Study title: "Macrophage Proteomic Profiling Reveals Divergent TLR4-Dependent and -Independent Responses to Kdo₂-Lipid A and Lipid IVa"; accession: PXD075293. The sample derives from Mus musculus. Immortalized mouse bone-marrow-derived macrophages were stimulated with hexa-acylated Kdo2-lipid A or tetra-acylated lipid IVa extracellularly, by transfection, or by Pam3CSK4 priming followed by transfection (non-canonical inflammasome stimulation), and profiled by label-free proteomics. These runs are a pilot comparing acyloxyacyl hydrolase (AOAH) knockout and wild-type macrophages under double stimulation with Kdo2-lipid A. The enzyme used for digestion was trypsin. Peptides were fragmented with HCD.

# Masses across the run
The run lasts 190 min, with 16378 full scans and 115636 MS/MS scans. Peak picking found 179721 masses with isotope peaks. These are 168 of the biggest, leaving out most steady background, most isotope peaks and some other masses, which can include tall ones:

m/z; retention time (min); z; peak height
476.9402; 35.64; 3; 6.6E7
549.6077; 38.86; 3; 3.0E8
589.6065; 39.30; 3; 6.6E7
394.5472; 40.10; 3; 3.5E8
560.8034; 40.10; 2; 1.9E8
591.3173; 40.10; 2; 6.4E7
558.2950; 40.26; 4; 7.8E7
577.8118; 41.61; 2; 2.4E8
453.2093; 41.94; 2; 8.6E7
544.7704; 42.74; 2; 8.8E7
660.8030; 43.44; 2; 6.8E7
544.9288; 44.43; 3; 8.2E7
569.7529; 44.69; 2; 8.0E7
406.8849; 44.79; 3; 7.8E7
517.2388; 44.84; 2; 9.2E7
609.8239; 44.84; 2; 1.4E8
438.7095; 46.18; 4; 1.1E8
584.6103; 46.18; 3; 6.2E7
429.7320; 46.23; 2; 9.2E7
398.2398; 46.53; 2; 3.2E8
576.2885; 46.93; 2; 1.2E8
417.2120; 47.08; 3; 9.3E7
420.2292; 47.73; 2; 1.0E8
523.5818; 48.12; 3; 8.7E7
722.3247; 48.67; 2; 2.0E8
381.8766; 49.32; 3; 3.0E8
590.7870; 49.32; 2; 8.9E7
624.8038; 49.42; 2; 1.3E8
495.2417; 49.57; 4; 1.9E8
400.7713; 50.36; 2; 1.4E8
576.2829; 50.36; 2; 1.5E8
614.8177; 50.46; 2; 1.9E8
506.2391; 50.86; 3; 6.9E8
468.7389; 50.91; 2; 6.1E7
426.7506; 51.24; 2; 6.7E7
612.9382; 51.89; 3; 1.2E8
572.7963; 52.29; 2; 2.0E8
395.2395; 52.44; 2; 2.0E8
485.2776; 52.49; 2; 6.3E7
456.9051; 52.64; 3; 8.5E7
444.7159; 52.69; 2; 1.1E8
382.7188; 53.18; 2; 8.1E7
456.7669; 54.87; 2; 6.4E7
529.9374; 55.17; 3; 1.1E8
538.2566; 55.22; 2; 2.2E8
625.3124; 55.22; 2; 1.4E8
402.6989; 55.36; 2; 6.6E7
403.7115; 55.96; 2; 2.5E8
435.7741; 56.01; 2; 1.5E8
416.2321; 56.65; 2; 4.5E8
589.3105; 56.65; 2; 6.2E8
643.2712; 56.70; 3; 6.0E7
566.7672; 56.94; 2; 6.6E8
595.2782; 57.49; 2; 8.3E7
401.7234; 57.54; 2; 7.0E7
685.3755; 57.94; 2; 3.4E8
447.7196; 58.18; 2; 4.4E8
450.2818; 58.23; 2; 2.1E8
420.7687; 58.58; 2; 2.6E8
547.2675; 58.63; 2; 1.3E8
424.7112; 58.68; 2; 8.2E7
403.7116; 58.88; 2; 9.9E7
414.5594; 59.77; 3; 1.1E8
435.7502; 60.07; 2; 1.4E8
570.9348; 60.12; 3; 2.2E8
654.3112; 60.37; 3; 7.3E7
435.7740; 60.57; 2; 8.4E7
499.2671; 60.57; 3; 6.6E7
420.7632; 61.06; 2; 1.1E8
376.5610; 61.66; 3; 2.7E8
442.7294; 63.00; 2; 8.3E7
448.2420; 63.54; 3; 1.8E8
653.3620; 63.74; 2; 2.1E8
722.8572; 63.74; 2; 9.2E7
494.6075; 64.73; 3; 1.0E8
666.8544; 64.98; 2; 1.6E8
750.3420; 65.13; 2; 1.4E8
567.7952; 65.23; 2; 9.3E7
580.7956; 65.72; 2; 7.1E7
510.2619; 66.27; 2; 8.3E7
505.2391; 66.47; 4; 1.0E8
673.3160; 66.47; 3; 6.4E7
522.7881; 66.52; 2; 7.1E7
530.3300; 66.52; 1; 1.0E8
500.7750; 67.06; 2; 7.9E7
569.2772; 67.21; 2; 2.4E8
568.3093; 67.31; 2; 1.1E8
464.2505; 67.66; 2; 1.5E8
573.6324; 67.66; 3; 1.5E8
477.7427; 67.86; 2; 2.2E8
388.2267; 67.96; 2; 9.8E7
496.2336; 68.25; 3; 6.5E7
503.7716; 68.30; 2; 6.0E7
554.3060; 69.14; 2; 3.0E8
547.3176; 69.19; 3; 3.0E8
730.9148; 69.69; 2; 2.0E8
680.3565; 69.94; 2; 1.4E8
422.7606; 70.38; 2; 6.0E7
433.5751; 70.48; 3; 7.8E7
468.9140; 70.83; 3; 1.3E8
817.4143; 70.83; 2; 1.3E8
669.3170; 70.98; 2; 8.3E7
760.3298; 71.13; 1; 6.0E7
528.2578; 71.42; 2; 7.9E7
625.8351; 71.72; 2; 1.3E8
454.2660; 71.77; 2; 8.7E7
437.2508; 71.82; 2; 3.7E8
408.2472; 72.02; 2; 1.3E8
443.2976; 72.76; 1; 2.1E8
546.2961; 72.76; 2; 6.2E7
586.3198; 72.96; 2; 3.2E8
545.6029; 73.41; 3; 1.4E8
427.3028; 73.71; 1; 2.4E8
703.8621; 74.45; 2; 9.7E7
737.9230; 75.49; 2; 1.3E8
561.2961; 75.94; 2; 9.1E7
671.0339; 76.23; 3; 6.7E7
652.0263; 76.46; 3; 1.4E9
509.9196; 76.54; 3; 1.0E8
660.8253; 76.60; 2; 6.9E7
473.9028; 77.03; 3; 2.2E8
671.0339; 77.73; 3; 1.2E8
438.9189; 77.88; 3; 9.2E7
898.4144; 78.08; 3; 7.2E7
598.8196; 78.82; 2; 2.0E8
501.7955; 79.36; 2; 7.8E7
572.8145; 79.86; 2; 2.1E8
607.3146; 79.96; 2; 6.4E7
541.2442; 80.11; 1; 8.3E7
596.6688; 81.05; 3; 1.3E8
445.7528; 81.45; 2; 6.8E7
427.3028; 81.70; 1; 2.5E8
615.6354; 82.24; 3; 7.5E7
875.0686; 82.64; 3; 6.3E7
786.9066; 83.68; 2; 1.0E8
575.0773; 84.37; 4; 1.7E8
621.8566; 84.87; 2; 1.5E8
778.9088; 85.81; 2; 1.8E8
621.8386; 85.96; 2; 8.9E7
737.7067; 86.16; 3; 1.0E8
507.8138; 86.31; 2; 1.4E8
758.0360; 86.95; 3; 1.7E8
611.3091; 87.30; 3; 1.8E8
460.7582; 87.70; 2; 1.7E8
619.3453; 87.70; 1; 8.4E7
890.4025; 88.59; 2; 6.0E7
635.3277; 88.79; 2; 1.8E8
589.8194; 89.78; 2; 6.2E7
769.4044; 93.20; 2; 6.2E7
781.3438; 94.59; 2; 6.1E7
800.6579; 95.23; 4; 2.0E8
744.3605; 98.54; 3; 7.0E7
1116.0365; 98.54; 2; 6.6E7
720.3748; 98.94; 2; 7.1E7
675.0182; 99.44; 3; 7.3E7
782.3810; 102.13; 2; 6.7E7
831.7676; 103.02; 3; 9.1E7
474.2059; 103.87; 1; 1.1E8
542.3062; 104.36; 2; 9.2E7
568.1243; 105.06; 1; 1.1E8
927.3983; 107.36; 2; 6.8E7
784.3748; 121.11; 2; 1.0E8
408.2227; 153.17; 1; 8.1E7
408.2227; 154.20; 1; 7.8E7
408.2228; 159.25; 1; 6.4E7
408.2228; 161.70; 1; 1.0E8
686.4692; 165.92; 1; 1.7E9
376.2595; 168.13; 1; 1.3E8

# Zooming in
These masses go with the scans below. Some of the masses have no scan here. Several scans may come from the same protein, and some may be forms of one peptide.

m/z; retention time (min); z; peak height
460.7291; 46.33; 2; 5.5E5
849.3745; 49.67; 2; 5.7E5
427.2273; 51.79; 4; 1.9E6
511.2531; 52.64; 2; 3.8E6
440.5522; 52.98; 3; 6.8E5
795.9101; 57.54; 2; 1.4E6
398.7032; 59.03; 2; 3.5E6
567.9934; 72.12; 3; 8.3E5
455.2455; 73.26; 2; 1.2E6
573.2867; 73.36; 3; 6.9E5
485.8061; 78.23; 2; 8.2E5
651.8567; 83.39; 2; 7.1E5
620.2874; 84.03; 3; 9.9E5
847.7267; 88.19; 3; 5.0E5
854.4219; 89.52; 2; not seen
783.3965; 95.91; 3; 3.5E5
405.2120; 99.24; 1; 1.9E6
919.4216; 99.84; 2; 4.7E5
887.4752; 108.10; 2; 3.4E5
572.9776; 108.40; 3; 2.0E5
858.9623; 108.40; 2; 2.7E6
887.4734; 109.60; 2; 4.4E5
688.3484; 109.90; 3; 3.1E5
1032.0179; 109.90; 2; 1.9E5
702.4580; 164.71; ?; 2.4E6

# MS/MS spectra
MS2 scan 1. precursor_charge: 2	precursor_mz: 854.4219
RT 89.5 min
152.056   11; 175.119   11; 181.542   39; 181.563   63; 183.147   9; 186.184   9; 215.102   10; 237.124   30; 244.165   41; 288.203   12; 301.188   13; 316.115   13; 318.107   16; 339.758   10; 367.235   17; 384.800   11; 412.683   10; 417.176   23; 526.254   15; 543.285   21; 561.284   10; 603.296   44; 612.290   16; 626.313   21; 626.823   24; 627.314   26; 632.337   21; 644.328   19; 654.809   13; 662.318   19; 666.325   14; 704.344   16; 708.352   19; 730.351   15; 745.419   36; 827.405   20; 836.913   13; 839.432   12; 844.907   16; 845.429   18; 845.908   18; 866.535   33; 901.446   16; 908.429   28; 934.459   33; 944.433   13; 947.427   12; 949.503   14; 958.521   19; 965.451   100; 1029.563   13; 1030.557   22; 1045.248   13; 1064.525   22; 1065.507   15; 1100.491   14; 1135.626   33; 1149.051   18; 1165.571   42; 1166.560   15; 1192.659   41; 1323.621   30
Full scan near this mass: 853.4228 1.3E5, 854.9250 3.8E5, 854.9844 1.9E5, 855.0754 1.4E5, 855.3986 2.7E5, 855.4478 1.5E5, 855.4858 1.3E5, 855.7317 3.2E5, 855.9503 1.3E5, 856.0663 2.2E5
Ions assigned: 965.45 (y9), 603.30 (y5), 1165.57 (y11), 908.43 (y8), 1064.53 (y10), 626.31 (b6-18), 543.29 (b5), 644.33 (b6), 845.91 (parent-17(2+)), 845.43 (parent-18(2+)), 704.34 (y6), 526.25 (b5-17), 947.43 (y9-18), 839.43 (b9-18), 175.12 (y1), 215.10 (b2)
First choice: DVTNLTVGGFTPM[+15.9949]SPR
Confidence: secure, 99%

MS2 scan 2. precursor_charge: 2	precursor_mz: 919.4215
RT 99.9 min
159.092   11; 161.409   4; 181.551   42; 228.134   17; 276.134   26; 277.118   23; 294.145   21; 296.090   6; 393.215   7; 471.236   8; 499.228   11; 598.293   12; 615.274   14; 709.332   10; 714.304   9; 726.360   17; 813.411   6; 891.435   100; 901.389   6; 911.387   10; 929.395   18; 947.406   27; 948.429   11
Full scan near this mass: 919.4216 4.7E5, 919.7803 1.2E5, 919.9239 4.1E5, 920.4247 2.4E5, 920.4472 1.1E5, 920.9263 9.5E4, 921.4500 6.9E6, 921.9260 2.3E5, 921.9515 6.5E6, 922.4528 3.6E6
Ions assigned: 891.44 (y8), 947.41 (b10), 276.13 (y2-18), 277.12 (y2-17), 294.15 (y2), 929.40 (b10-18), 228.13 (int. VQ), 615.27 (int. PSSQSQ), 499.23 (int. PGTGW), 159.09 (immonium W), 714.30 (b8-18), 471.24 (int. GWVQ), 393.22 (y3)
First choice: STGSPSSQSQPGTGWVQF
Confidence: uncertain, 60%

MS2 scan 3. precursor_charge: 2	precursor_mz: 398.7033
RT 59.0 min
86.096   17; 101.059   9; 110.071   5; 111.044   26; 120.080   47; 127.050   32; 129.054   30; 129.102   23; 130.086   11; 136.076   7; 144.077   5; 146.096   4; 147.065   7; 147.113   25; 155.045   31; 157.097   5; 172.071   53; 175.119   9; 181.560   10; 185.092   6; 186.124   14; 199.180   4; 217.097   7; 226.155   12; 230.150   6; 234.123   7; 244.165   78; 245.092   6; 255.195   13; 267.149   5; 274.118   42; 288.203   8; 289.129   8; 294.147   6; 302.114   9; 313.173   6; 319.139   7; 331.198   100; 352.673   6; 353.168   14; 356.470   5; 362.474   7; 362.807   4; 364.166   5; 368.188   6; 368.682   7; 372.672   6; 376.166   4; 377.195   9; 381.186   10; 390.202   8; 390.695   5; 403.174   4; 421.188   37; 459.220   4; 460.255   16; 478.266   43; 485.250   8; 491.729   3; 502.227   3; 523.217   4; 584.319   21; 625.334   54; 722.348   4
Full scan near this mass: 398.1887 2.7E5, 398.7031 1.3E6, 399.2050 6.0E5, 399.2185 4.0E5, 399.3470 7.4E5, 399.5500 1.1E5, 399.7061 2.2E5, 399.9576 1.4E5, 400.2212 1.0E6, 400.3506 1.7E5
Ions assigned: 331.20 (y3), 244.17 (y2), 625.33 (y5), 172.07 (b2), 120.08 (immonium F), 478.27 (y4), 155.05 (b2-17), 147.11 (y1), 129.10 (y1-18), 460.26 (y4-18), 226.16 (y2-18), 130.09 (y1-17), 302.11 (b3-17), 319.14 (b3), 313.17 (y5(2+)), 185.09 (int. SP), 144.08 (a2), 157.10 (int. SP-28), 722.35 (y6-17)
First choice: GNFFSPK
Confidence: secure, 98%

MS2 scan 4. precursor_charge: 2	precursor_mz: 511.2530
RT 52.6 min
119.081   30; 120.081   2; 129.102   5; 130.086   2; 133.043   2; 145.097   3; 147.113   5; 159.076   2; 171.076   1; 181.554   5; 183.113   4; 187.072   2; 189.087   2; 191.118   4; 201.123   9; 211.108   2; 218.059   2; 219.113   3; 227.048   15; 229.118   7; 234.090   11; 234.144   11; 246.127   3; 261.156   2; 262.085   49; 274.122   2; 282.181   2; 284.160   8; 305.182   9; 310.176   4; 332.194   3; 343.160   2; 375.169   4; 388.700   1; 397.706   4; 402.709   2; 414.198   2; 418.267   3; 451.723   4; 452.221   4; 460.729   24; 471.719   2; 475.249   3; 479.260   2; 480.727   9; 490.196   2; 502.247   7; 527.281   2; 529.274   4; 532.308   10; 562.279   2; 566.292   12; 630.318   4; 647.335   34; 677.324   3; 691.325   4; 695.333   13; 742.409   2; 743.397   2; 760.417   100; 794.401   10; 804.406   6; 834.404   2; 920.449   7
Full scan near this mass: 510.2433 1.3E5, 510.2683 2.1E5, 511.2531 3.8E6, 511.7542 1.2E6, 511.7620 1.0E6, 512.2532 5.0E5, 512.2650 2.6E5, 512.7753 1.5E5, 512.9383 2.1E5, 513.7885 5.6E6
Ions assigned: 760.42 (y7), 262.09 (b2), 647.34 (y6), 460.73 (y8(2+)), 234.09 (a2), 234.14 (y2), 532.31 (y5), 305.18 (y3), 201.12 (y4-17(2+)), 920.45 (y8), 502.25 (parent-18(2+)), 229.12 (int. LD), 147.11 (y1), 129.10 (y1-18), 452.22 (y8-18(2+) 13C), 375.17 (b3), 451.72 (y8-18(2+)), 418.27 (y4), 246.13 (int. C[+57.0215]L-28), 743.40 (y7-17), 490.20 (b4), 159.08 (int. AS), 742.41 (y7-18), 274.12 (int. C[+57.0215]L), 130.09 (y1-17), 343.16 (int. LDN), 133.04 (immonium C(cam)), 414.20 (int. DNLA)
First choice: TC[+57.0215]LDNLASK
Confidence: secure, 99%

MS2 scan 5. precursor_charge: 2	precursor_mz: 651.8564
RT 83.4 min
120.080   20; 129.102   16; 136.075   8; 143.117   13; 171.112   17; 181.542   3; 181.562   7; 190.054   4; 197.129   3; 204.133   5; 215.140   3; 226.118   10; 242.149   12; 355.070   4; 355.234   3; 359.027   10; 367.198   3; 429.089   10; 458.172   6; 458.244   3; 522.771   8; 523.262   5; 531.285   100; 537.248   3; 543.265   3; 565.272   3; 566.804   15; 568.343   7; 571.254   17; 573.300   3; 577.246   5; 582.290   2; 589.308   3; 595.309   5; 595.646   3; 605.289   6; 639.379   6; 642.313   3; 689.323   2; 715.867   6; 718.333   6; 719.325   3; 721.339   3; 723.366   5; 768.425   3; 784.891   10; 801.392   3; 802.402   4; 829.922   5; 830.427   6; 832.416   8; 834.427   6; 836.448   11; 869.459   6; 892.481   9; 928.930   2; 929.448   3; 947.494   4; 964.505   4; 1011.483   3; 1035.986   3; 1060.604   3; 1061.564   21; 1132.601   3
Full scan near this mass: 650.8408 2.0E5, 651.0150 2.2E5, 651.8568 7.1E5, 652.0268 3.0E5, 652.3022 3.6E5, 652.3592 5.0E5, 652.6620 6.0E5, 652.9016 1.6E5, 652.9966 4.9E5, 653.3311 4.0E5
Ions assigned: 531.29 (y9(2+)), 1061.56 (y9), 171.11 (b2), 129.10 (y1-18), 566.80 (y10(2+)), 143.12 (a2), 242.15 (b3), 836.45 (y7), 226.12 (int. PQ), 522.77 (y9-17(2+)), 136.08 (immonium Y), 723.37 (y6), 204.13 (y2), 595.31 (y5), 964.51 (y8), 947.49 (y8-17), 367.20 (y3), 1132.60 (y10), 582.29 (int. PQIQD)
First choice: GLAPQIQDLYGK
Confidence: secure, 99%

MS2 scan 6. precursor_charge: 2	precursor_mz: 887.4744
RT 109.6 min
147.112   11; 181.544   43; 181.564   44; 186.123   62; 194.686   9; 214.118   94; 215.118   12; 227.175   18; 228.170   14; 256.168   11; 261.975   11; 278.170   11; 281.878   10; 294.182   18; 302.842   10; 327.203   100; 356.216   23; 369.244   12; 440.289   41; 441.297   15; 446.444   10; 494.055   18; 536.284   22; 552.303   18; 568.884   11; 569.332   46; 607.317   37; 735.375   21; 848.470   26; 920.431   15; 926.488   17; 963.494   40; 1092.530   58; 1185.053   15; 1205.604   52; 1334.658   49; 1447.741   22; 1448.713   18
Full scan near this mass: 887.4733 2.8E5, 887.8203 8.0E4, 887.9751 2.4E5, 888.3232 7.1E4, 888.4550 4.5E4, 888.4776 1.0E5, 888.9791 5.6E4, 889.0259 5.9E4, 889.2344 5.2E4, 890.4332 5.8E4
Ions assigned: 327.20 (b3), 214.12 (b2), 186.12 (a2), 1092.53 (y9), 1205.60 (y10), 1334.66 (y11), 569.33 (b5), 440.29 (b4), 963.49 (y8), 607.32 (y5), 848.47 (y7), 356.22 (int. LLE), 536.28 (y4), 1447.74 (y12), 735.38 (y6), 227.18 (int. LL), 294.18 (y2), 926.49 (b8), 147.11 (y1)
First choice: [+57.0215]-GVLLEIEDLQANQFK
Confidence: favoured, 70%

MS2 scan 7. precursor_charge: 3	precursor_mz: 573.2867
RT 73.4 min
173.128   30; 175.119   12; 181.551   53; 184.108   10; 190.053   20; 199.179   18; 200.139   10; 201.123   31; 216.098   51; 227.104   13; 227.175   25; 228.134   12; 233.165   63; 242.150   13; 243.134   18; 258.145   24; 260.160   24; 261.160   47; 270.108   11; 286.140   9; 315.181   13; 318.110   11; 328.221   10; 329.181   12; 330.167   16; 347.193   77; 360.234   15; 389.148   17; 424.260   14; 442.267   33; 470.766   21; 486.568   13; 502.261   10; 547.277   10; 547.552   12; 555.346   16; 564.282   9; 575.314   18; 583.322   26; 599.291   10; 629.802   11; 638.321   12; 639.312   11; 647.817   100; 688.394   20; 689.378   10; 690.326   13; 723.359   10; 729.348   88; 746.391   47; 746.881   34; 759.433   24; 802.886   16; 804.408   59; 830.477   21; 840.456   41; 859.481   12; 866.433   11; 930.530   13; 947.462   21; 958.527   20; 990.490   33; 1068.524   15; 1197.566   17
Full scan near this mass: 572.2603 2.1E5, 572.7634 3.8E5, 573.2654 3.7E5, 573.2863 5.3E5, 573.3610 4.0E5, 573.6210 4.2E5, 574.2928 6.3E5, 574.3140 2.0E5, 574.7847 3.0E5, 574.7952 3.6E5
Ions assigned: 647.82 (y10(2+)), 729.35 (y11(2+)), 233.17 (a2), 261.16 (b2), 1197.57 (y9), 802.89 (y12(2+)), 330.17 (int. TDI), 1068.52 (y8), 360.23 (y2), 486.57 (y11(3+)), 638.32 (y4), 639.31 (y10-17(2+)), 866.43 (y6), 599.29 (y9(2+))
First choice: IFYPETTDIYDRK[+57.0215]
Confidence: uncertain, 60%
Close rivals: IFYPETTDIYD[+57.0215]RK [outside chance, 10%]

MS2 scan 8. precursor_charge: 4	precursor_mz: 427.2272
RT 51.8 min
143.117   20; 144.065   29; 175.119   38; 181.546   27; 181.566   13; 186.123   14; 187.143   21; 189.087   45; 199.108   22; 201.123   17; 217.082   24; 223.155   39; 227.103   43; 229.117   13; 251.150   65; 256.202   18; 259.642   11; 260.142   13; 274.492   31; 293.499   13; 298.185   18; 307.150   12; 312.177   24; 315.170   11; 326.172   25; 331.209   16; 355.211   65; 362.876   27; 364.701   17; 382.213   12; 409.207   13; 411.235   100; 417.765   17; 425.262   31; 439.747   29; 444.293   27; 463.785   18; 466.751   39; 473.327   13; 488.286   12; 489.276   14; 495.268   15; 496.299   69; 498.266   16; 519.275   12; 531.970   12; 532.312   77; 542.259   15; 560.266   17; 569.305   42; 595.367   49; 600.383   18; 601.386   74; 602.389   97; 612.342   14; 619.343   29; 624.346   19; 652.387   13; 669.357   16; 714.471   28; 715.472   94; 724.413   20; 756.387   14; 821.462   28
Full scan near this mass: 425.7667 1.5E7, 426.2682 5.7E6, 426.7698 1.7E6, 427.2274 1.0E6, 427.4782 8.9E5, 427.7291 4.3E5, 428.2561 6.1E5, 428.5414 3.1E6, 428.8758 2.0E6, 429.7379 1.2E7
Ions assigned: 411.24 (y7(2+)), 496.30 (y4), 595.37 (y5), 189.09 (a2), 466.75 (y8-18(2+)), 175.12 (y1), 425.26 (y3), 274.49 (y7(3+)), 821.46 (y7), 326.17 (int. PVE), 312.18 (y2), 217.08 (b2), 724.41 (y6), 624.35 (y11(2+)), 298.19 (y5(2+)), 560.27 (b5), 542.26 (b5-18), 756.39 (b7)
First choice: DTGK[+57.0215]TPVEPEVAIHR
Confidence: uncertain, 55%
Close rivals: [+57.0215]-DTGKTPVEPEVAIHR [outside chance, 15%]

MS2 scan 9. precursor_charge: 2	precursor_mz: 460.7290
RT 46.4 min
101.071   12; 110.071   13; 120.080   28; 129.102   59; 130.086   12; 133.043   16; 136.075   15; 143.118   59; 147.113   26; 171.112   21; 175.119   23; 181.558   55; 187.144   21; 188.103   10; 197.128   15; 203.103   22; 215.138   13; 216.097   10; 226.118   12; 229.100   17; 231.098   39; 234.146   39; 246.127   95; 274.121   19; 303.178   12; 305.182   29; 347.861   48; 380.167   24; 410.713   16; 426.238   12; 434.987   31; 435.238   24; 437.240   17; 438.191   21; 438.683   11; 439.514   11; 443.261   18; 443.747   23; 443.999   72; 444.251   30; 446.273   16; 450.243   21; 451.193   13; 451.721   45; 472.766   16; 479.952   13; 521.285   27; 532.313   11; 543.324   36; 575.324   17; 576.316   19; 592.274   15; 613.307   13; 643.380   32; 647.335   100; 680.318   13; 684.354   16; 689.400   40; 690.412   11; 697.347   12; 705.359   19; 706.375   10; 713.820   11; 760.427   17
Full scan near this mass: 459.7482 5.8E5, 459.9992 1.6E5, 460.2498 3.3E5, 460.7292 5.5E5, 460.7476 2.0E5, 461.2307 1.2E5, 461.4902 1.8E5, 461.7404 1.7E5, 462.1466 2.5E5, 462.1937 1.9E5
Relative to scan 4, the neutral mass is about 101.05 Da lighter. The peaks in common include that scan's y1, y2, y3, y5, y6 and y7. Shifted by that mass: scan 4's b3 to 274.12 (b2 here).
Ions assigned: 647.34 (y6), 246.13 (a2), 129.10 (y1-18), 451.72 (parent-18(2+)), 234.15 (y2), 305.18 (y3), 147.11 (y1), 274.12 (b2), 760.43 (y7), 133.04 (a1), 130.09 (y1-17), 532.31 (y5)
First choice: C[+57.0215]LDNLASK
Confidence: secure, 99%

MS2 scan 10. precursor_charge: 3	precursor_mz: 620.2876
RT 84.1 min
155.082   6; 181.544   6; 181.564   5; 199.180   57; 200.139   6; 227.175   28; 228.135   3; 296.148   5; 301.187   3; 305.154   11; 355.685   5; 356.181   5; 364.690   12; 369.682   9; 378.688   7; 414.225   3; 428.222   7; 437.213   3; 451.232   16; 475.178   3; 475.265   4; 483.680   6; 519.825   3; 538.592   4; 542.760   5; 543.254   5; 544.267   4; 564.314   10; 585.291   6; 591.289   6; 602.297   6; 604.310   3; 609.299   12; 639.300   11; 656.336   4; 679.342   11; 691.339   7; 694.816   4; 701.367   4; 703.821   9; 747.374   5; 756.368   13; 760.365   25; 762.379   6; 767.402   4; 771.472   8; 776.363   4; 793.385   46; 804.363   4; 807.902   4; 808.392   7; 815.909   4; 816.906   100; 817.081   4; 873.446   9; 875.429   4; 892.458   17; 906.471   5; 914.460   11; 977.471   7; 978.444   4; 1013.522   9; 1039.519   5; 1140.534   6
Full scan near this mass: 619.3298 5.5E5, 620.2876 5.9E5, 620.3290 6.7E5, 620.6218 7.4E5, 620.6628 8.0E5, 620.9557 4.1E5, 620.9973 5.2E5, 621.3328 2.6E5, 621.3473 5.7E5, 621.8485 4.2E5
Ions assigned: nothing assigned
First choice: unknown

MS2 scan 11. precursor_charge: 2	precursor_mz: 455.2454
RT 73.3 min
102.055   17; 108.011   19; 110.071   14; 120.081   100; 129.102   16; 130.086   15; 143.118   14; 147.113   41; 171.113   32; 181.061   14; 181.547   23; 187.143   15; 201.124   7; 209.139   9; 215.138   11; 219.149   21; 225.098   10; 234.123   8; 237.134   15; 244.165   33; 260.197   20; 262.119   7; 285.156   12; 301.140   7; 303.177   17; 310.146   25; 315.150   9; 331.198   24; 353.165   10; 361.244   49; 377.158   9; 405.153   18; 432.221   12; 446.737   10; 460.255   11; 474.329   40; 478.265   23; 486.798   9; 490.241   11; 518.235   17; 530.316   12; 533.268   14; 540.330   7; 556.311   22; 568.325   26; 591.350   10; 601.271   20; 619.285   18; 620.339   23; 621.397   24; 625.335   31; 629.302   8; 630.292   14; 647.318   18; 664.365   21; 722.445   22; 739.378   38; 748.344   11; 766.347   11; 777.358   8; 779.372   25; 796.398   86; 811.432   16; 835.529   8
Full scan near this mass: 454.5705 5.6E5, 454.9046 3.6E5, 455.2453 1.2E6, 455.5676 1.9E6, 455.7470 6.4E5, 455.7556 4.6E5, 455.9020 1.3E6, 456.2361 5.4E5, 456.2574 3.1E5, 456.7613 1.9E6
Relative to scan 3, the neutral mass is about 113.08 Da heavier. The peaks in common include scan 3's y1, y2, y3, y4 and y5. Shifted by that mass: that scan's b2 to 285.16 (b3 here), b3 to 432.22 (b4 here).
Ions assigned: 120.08 (immonium F), 796.40 (y7), 147.11 (y1), 739.38 (y6), 244.17 (y2), 171.11 (b2), 625.34 (y5), 779.37 (y7-17), 331.20 (y3), 478.27 (y4), 129.10 (y1-18), 130.09 (y1-17), 143.12 (a2), 285.16 (b3), 432.22 (b4), 460.26 (y4-18), 446.74 (parent-17(2+))
First choice: LGNFFSPK
Confidence: secure, 99%

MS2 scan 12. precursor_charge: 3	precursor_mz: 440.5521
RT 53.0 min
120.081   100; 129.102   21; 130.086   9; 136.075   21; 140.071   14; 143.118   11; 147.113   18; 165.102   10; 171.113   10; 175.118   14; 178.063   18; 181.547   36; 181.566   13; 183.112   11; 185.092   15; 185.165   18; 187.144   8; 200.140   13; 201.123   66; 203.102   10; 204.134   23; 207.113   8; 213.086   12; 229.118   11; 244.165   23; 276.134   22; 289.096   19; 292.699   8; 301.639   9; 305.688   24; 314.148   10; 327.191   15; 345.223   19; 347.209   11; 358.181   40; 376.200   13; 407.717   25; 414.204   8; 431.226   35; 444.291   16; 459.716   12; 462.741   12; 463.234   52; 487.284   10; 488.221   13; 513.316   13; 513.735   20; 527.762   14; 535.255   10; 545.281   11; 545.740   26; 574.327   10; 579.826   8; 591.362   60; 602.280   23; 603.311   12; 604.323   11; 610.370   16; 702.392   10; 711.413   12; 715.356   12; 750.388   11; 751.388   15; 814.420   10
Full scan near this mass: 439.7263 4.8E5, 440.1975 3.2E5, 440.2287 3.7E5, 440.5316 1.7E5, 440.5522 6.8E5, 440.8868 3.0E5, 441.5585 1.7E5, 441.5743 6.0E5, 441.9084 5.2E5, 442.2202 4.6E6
Ions assigned: 120.08 (immonium F), 463.23 (y8-17(2+)), 358.18 (y6(2+)), 407.72 (y7(2+)), 602.28 (y5), 204.13 (y2), 129.10 (y1-18), 147.11 (y1), 488.22 (y4), 715.36 (y6), 213.09 (b2-18), 545.28 (y9(2+)), 814.42 (y7), 203.10 (a2), 301.64 (y5(2+)), 130.09 (y1-17)
First choice: ETFQVLNM[+15.9949]HGK
Confidence: secure, 99%

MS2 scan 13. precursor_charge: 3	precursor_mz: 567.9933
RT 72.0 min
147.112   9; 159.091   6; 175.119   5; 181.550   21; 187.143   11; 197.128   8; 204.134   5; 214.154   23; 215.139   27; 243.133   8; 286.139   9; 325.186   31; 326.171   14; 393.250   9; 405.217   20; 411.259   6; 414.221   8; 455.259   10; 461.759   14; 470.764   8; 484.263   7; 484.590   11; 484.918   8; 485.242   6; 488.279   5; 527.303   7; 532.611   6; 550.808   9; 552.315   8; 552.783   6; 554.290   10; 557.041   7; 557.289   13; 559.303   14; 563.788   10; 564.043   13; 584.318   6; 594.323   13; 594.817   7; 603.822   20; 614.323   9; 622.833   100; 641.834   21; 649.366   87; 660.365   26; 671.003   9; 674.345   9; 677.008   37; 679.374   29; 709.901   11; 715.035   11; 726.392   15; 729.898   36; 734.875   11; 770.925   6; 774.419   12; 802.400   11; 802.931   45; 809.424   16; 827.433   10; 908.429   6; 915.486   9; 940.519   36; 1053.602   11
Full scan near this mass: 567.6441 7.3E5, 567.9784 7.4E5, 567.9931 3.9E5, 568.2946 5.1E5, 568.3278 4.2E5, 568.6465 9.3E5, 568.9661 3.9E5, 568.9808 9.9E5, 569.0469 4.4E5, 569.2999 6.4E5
Ions assigned: 649.37 (y7), 940.52 (b10), 325.19 (y7(2+)), 405.22 (b9-18(2+)), 809.42 (b9-18), 461.76 (b10-18(2+)), 1053.60 (b11), 455.26 (y5), 827.43 (b9), 147.11 (y1), 286.14 (int. PTS), 414.22 (b9(2+)), 470.76 (b10(2+)), 552.32 (y6), 527.30 (b11(2+)), 411.26 (int. SLLP), 204.13 (y2)
First choice: RPTSAGGLSLLPPPPGGK
Confidence: probable, 90%

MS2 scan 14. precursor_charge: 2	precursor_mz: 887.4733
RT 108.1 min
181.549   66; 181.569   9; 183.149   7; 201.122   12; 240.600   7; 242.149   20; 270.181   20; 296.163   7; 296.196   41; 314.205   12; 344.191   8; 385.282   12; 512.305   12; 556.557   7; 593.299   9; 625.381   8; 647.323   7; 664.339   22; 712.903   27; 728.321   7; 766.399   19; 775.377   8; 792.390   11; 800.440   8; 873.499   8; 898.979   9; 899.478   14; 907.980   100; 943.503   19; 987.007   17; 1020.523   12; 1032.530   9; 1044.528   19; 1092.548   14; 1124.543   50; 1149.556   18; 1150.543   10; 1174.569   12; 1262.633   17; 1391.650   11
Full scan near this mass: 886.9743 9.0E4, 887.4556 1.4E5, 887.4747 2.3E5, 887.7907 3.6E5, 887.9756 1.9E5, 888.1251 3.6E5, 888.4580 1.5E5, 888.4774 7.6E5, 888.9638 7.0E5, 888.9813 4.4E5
Ions assigned: nothing assigned
First choice: none found

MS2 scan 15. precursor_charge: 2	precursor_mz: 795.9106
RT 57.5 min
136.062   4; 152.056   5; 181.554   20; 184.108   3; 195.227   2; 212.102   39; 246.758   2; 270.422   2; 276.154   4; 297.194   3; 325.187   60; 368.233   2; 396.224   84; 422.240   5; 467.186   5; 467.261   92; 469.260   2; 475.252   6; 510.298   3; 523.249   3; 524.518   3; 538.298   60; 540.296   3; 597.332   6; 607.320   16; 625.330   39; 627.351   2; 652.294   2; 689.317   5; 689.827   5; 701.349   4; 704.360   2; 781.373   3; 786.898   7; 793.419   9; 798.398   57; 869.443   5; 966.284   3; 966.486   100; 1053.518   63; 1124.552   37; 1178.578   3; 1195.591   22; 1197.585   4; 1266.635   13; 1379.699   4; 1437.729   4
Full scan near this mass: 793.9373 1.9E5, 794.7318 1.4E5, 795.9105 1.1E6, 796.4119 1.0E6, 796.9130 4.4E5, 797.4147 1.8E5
Ions assigned: 966.49 (y9), 467.26 (b5), 396.22 (b4), 1053.52 (y10), 538.30 (b6), 325.19 (b3), 798.40 (y7), 212.10 (b2), 625.33 (b7), 1124.55 (y11), 1195.59 (y12), 607.32 (b7-18), 1266.64 (y13), 793.42 (b9), 786.90 (parent-18(2+)), 475.25 (y4), 597.33 (a7), 869.44 (y8), 276.15 (y2), 701.35 (y6), 297.19 (a3), 1178.58 (y12-17), 781.37 (y7-17), 184.11 (a2), 523.25 (int. PPEAQ), 652.29 (int. PPEAQE)
First choice: [+57.0215]-PGLAAASPAPPEAQEK
Confidence: favoured, 75%

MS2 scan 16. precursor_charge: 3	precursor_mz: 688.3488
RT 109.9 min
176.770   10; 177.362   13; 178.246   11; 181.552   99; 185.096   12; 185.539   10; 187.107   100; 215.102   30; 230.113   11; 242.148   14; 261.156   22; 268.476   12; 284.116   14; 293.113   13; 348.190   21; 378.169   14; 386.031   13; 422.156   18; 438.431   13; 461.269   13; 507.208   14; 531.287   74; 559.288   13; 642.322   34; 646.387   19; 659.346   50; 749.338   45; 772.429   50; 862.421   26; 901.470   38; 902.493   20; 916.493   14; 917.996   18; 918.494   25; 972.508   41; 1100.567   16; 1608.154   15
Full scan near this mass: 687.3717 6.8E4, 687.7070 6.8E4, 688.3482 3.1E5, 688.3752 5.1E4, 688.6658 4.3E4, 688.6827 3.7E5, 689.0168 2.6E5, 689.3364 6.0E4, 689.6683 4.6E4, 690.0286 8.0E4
Ions assigned: 187.11 (a2), 531.29 (y5), 659.35 (y6), 772.43 (y7), 749.34 (b6), 972.51 (y9), 901.47 (y8), 642.32 (y6-17), 215.10 (b2), 862.42 (b7), 261.16 (y2), 422.16 (int. YEE), 1100.57 (y10), 378.17 (b3), 507.21 (b4), 242.15 (int. IQ), 293.11 (int. YE), 230.11 (int. TQ)
First choice: DVYEELLTQAEIQGNVNK
Confidence: secure, 99%

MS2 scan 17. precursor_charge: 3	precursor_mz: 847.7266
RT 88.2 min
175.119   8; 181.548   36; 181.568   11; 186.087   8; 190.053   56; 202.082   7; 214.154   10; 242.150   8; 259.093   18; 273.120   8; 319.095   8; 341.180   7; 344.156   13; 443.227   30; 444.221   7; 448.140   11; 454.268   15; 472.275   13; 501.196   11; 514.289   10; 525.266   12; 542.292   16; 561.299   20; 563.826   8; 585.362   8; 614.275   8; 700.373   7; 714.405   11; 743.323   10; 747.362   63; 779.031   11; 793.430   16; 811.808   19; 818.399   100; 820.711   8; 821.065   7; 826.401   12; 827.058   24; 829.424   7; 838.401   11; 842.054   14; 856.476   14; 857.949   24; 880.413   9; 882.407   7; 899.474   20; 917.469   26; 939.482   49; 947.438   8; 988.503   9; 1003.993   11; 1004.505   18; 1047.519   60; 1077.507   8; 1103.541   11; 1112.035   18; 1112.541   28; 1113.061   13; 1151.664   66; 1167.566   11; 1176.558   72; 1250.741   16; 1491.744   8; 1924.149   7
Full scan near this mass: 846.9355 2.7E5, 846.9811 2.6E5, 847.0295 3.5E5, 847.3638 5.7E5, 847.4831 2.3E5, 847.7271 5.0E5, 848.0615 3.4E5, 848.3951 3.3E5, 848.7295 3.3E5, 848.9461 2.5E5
Ions assigned: 1176.56 (y19(2+)), 1047.52 (y17(2+)), 190.05 (b1), 939.48 (y15(2+)), 1112.54 (y18(2+) 13C), 857.95 (y14(2+)), 899.47 (y7), 1112.04 (y18(2+)), 793.43 (y13(2+)), 454.27 (int. VKPE), 842.05 (parent-17(3+)), 1003.99 (y16(2+)), 1167.57 (y19-18(2+)), 1103.54 (y18-17(2+)), 448.14 (b3), 514.29 (y8(2+)), 563.83 (y9(2+)), 319.10 (b2), 175.12 (y1), 700.37 (y11(2+))
First choice: [+42.0106]-M[+15.9949]EESEYESVLC[+57.0215]VKPEVHVYR
Confidence: secure, 99%

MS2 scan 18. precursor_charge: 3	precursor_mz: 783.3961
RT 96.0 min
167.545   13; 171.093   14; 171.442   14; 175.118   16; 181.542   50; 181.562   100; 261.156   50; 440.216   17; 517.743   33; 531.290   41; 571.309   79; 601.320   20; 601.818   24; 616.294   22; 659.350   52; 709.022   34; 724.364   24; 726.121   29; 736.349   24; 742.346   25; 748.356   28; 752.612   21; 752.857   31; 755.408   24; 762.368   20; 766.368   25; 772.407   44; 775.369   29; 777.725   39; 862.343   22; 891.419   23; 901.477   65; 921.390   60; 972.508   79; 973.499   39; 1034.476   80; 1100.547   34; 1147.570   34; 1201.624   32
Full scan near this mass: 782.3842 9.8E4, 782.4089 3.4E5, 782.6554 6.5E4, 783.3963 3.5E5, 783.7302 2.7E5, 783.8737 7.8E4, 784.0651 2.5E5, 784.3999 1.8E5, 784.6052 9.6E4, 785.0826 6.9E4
Relative to scan 16, this peptide measures about 285.14 Da heavier. Recurring here: scan 16's y2, y5, y6, y8 and y9. Moved by the same mass: scan 16's b6 to 1034.48 (b8 here), b7 to 1147.57 (b9 here).
Ions assigned: 1034.48 (b8), 972.51 (y9), 901.48 (y8), 921.39 (b7), 659.35 (y6), 261.16 (y2), 531.29 (y5), 777.73 (parent-17(3+)), 1147.57 (b9), 517.74 (b8(2+)), 1201.62 (y11), 755.41 (y7-17), 601.82 (y11(2+) 13C), 724.36 (b12(2+)), 616.29 (b10-17(2+)), 601.32 (y11(2+))
First choice: ERDVYEELLTQAEIQGNVNK
Confidence: probable, 90%

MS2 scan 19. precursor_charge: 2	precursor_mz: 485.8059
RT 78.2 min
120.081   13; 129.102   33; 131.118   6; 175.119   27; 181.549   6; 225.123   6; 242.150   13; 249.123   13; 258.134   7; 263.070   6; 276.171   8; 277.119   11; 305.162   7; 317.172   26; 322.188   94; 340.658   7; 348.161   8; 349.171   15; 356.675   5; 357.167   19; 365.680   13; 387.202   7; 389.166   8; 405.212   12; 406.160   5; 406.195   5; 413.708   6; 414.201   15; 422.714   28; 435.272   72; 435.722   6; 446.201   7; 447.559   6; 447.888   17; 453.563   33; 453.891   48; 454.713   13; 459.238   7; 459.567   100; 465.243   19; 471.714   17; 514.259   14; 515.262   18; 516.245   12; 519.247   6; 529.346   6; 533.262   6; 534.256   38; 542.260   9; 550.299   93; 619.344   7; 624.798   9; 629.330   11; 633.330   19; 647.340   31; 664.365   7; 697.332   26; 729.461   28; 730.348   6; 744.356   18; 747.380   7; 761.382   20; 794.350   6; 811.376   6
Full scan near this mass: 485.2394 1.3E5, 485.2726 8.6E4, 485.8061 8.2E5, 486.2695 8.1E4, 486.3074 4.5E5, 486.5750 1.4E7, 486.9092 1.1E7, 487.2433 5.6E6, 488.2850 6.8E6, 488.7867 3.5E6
Ions assigned: 729.46 (y7), 175.12 (y1), 242.15 (b2), 225.12 (b2-17), 529.35 (y5)
First choice: LQSLALGLR
Confidence: outside chance, 30%

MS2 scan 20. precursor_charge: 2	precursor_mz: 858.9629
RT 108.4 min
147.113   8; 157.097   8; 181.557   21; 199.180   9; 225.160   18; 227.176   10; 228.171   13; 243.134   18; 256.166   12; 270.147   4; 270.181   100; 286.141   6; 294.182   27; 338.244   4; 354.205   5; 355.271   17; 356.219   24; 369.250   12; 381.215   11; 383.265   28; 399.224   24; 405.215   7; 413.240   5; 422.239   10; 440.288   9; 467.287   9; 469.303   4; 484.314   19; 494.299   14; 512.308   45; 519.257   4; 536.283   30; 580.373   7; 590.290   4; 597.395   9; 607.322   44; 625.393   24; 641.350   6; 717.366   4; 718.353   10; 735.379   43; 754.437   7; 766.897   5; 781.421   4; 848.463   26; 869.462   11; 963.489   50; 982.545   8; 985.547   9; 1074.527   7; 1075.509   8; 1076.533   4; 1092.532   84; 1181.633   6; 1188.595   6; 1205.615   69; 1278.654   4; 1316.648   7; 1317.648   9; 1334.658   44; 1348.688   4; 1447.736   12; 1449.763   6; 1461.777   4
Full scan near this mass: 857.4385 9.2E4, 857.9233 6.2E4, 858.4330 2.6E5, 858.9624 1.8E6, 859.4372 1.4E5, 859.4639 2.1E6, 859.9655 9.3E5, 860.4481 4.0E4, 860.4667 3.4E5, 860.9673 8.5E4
Ions assigned: 270.18 (b3), 1092.53 (y9), 1205.62 (y10), 963.49 (y8), 512.31 (b5), 607.32 (y5), 1334.66 (y11), 735.38 (y6), 536.28 (y4), 383.27 (b4), 294.18 (y2), 848.46 (y7), 625.39 (b6), 356.22 (int. LLE), 484.31 (a5), 243.13 (int. LE), 355.27 (a4), 494.30 (b5-18), 1447.74 (y12), 869.46 (b8), 227.18 (int. LL), 718.35 (y6-17), 422.24 (y3), 597.40 (a6), 1317.65 (y11-18 13C), 199.18 (int. LL-28), 147.11 (y1), 157.10 (b2), 982.55 (b9), 1075.51 (y9-17), 754.44 (b7), 1074.53 (y9-18), 1316.65 (y11-18), 405.22 (y3-17), 1188.60 (y10-17), 1181.63 (b11), 519.26 (y4-17), 590.29 (y5-17), 1278.65 (b12-17), 469.30 (int. LLEI)
First choice: GVLLEIEDLQANQFK
Confidence: secure, 99%

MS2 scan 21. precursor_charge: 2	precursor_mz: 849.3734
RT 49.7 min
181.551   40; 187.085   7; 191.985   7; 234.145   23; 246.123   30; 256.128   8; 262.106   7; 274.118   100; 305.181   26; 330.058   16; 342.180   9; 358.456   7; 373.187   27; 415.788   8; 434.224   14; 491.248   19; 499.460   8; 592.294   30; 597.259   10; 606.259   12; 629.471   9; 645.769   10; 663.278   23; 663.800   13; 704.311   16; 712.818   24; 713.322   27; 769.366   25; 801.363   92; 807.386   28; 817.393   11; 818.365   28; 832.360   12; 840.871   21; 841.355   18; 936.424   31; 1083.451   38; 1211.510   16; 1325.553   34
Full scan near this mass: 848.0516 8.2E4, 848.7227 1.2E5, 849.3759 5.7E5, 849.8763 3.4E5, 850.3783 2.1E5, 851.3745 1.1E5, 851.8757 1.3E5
Ions assigned: 274.12 (b2), 1083.45 (y10), 1325.55 (y12), 936.42 (y9), 246.12 (a2), 592.29 (y6), 807.39 (y8), 373.19 (b3), 713.32 (y13(2+) 13C), 305.18 (y3), 712.82 (y13(2+)), 234.15 (y2), 663.28 (y12(2+)), 840.87 (parent-17(2+)), 491.25 (y5), 704.31 (y13-17(2+)), 1211.51 (y11), 434.22 (y4), 606.26 (y11(2+)), 597.26 (y11-18(2+))
First choice: SWVNQM[+15.9949]ESQTGEASK
Confidence: secure, 99%

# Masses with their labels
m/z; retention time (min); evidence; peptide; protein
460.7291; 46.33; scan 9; C[+57.0215]LDNLASK; Iqgap1
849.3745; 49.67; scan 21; SWVNQM[+15.9949]ESQTGEASK; Iqgap1
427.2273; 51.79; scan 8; DTGK[+57.0215]TPVEPEVAIHR (uncertain); Rps20, if the peptide is right
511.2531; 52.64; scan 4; TC[+57.0215]LDNLASK; Iqgap1
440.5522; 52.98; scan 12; ETFQVLNM[+15.9949]HGK; Supt5h
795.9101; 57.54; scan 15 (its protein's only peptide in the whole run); [+57.0215]-PGLAAASPAPPEAQEK (uncertain); Cox17, if the peptide is right (rests on one peptide)
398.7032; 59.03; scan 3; GNFFSPK; Iqgap1
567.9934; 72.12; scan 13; RPTSAGGLSLLPPPPGGK; Necap2
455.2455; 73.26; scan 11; LGNFFSPK; Iqgap1
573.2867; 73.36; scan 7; IFYPETTDIYDRK[+57.0215] (uncertain); Iqgap1, if the peptide is right
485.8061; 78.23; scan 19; LQSLALGLR (only a guess); Iqgap1, if the peptide is right
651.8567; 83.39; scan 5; GLAPQIQDLYGK; Iqgap1
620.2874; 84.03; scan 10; unlabelled; -
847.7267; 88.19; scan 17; [+42.0106]-M[+15.9949]EESEYESVLC[+57.0215]VKPEVHVYR; Necap2
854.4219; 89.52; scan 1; DVTNLTVGGFTPM[+15.9949]SPR; Supt5h
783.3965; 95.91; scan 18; ERDVYEELLTQAEIQGNVNK; Iqgap1
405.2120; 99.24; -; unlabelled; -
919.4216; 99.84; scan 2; STGSPSSQSQPGTGWVQF (uncertain); Necap2, if the peptide is right
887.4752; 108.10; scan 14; unlabelled; -
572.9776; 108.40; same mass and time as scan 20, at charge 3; GVLLEIEDLQANQFK; Iqgap1
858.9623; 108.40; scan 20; GVLLEIEDLQANQFK; Iqgap1
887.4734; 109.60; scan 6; [+57.0215]-GVLLEIEDLQANQFK (uncertain); Iqgap1, if the peptide is right
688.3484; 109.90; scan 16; DVYEELLTQAEIQGNVNK; Iqgap1
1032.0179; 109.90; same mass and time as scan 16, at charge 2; DVYEELLTQAEIQGNVNK; Iqgap1
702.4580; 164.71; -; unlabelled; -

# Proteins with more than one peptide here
- Scans 1 and 12: 2 peptides of Transcription elongation factor SPT5 (Supt5h, O55201). These scans cover residues 554-564 and 651-666 of its 1082 residues.
- Scans 3, 4, 5, 9, 11, 16, 18, 20 and 21: 9 peptides of Ras GTPase-activating-like protein IQGAP1 (Iqgap1, Q9JKF1). These scans cover residues 81-88, 163-174, 283-302, 1097-1111, 1533-1541 and 1572-1586 of its 1657 residues. Scans 6, 7 and 19 may belong here too.
- Scans 13 and 17: 2 peptides of Adaptin ear-binding coat-associated protein 2 (Necap2, Q9D1J1). These scans cover residues 1-20 and 178-195 of its 266 residues. Scan 2 may belong here too.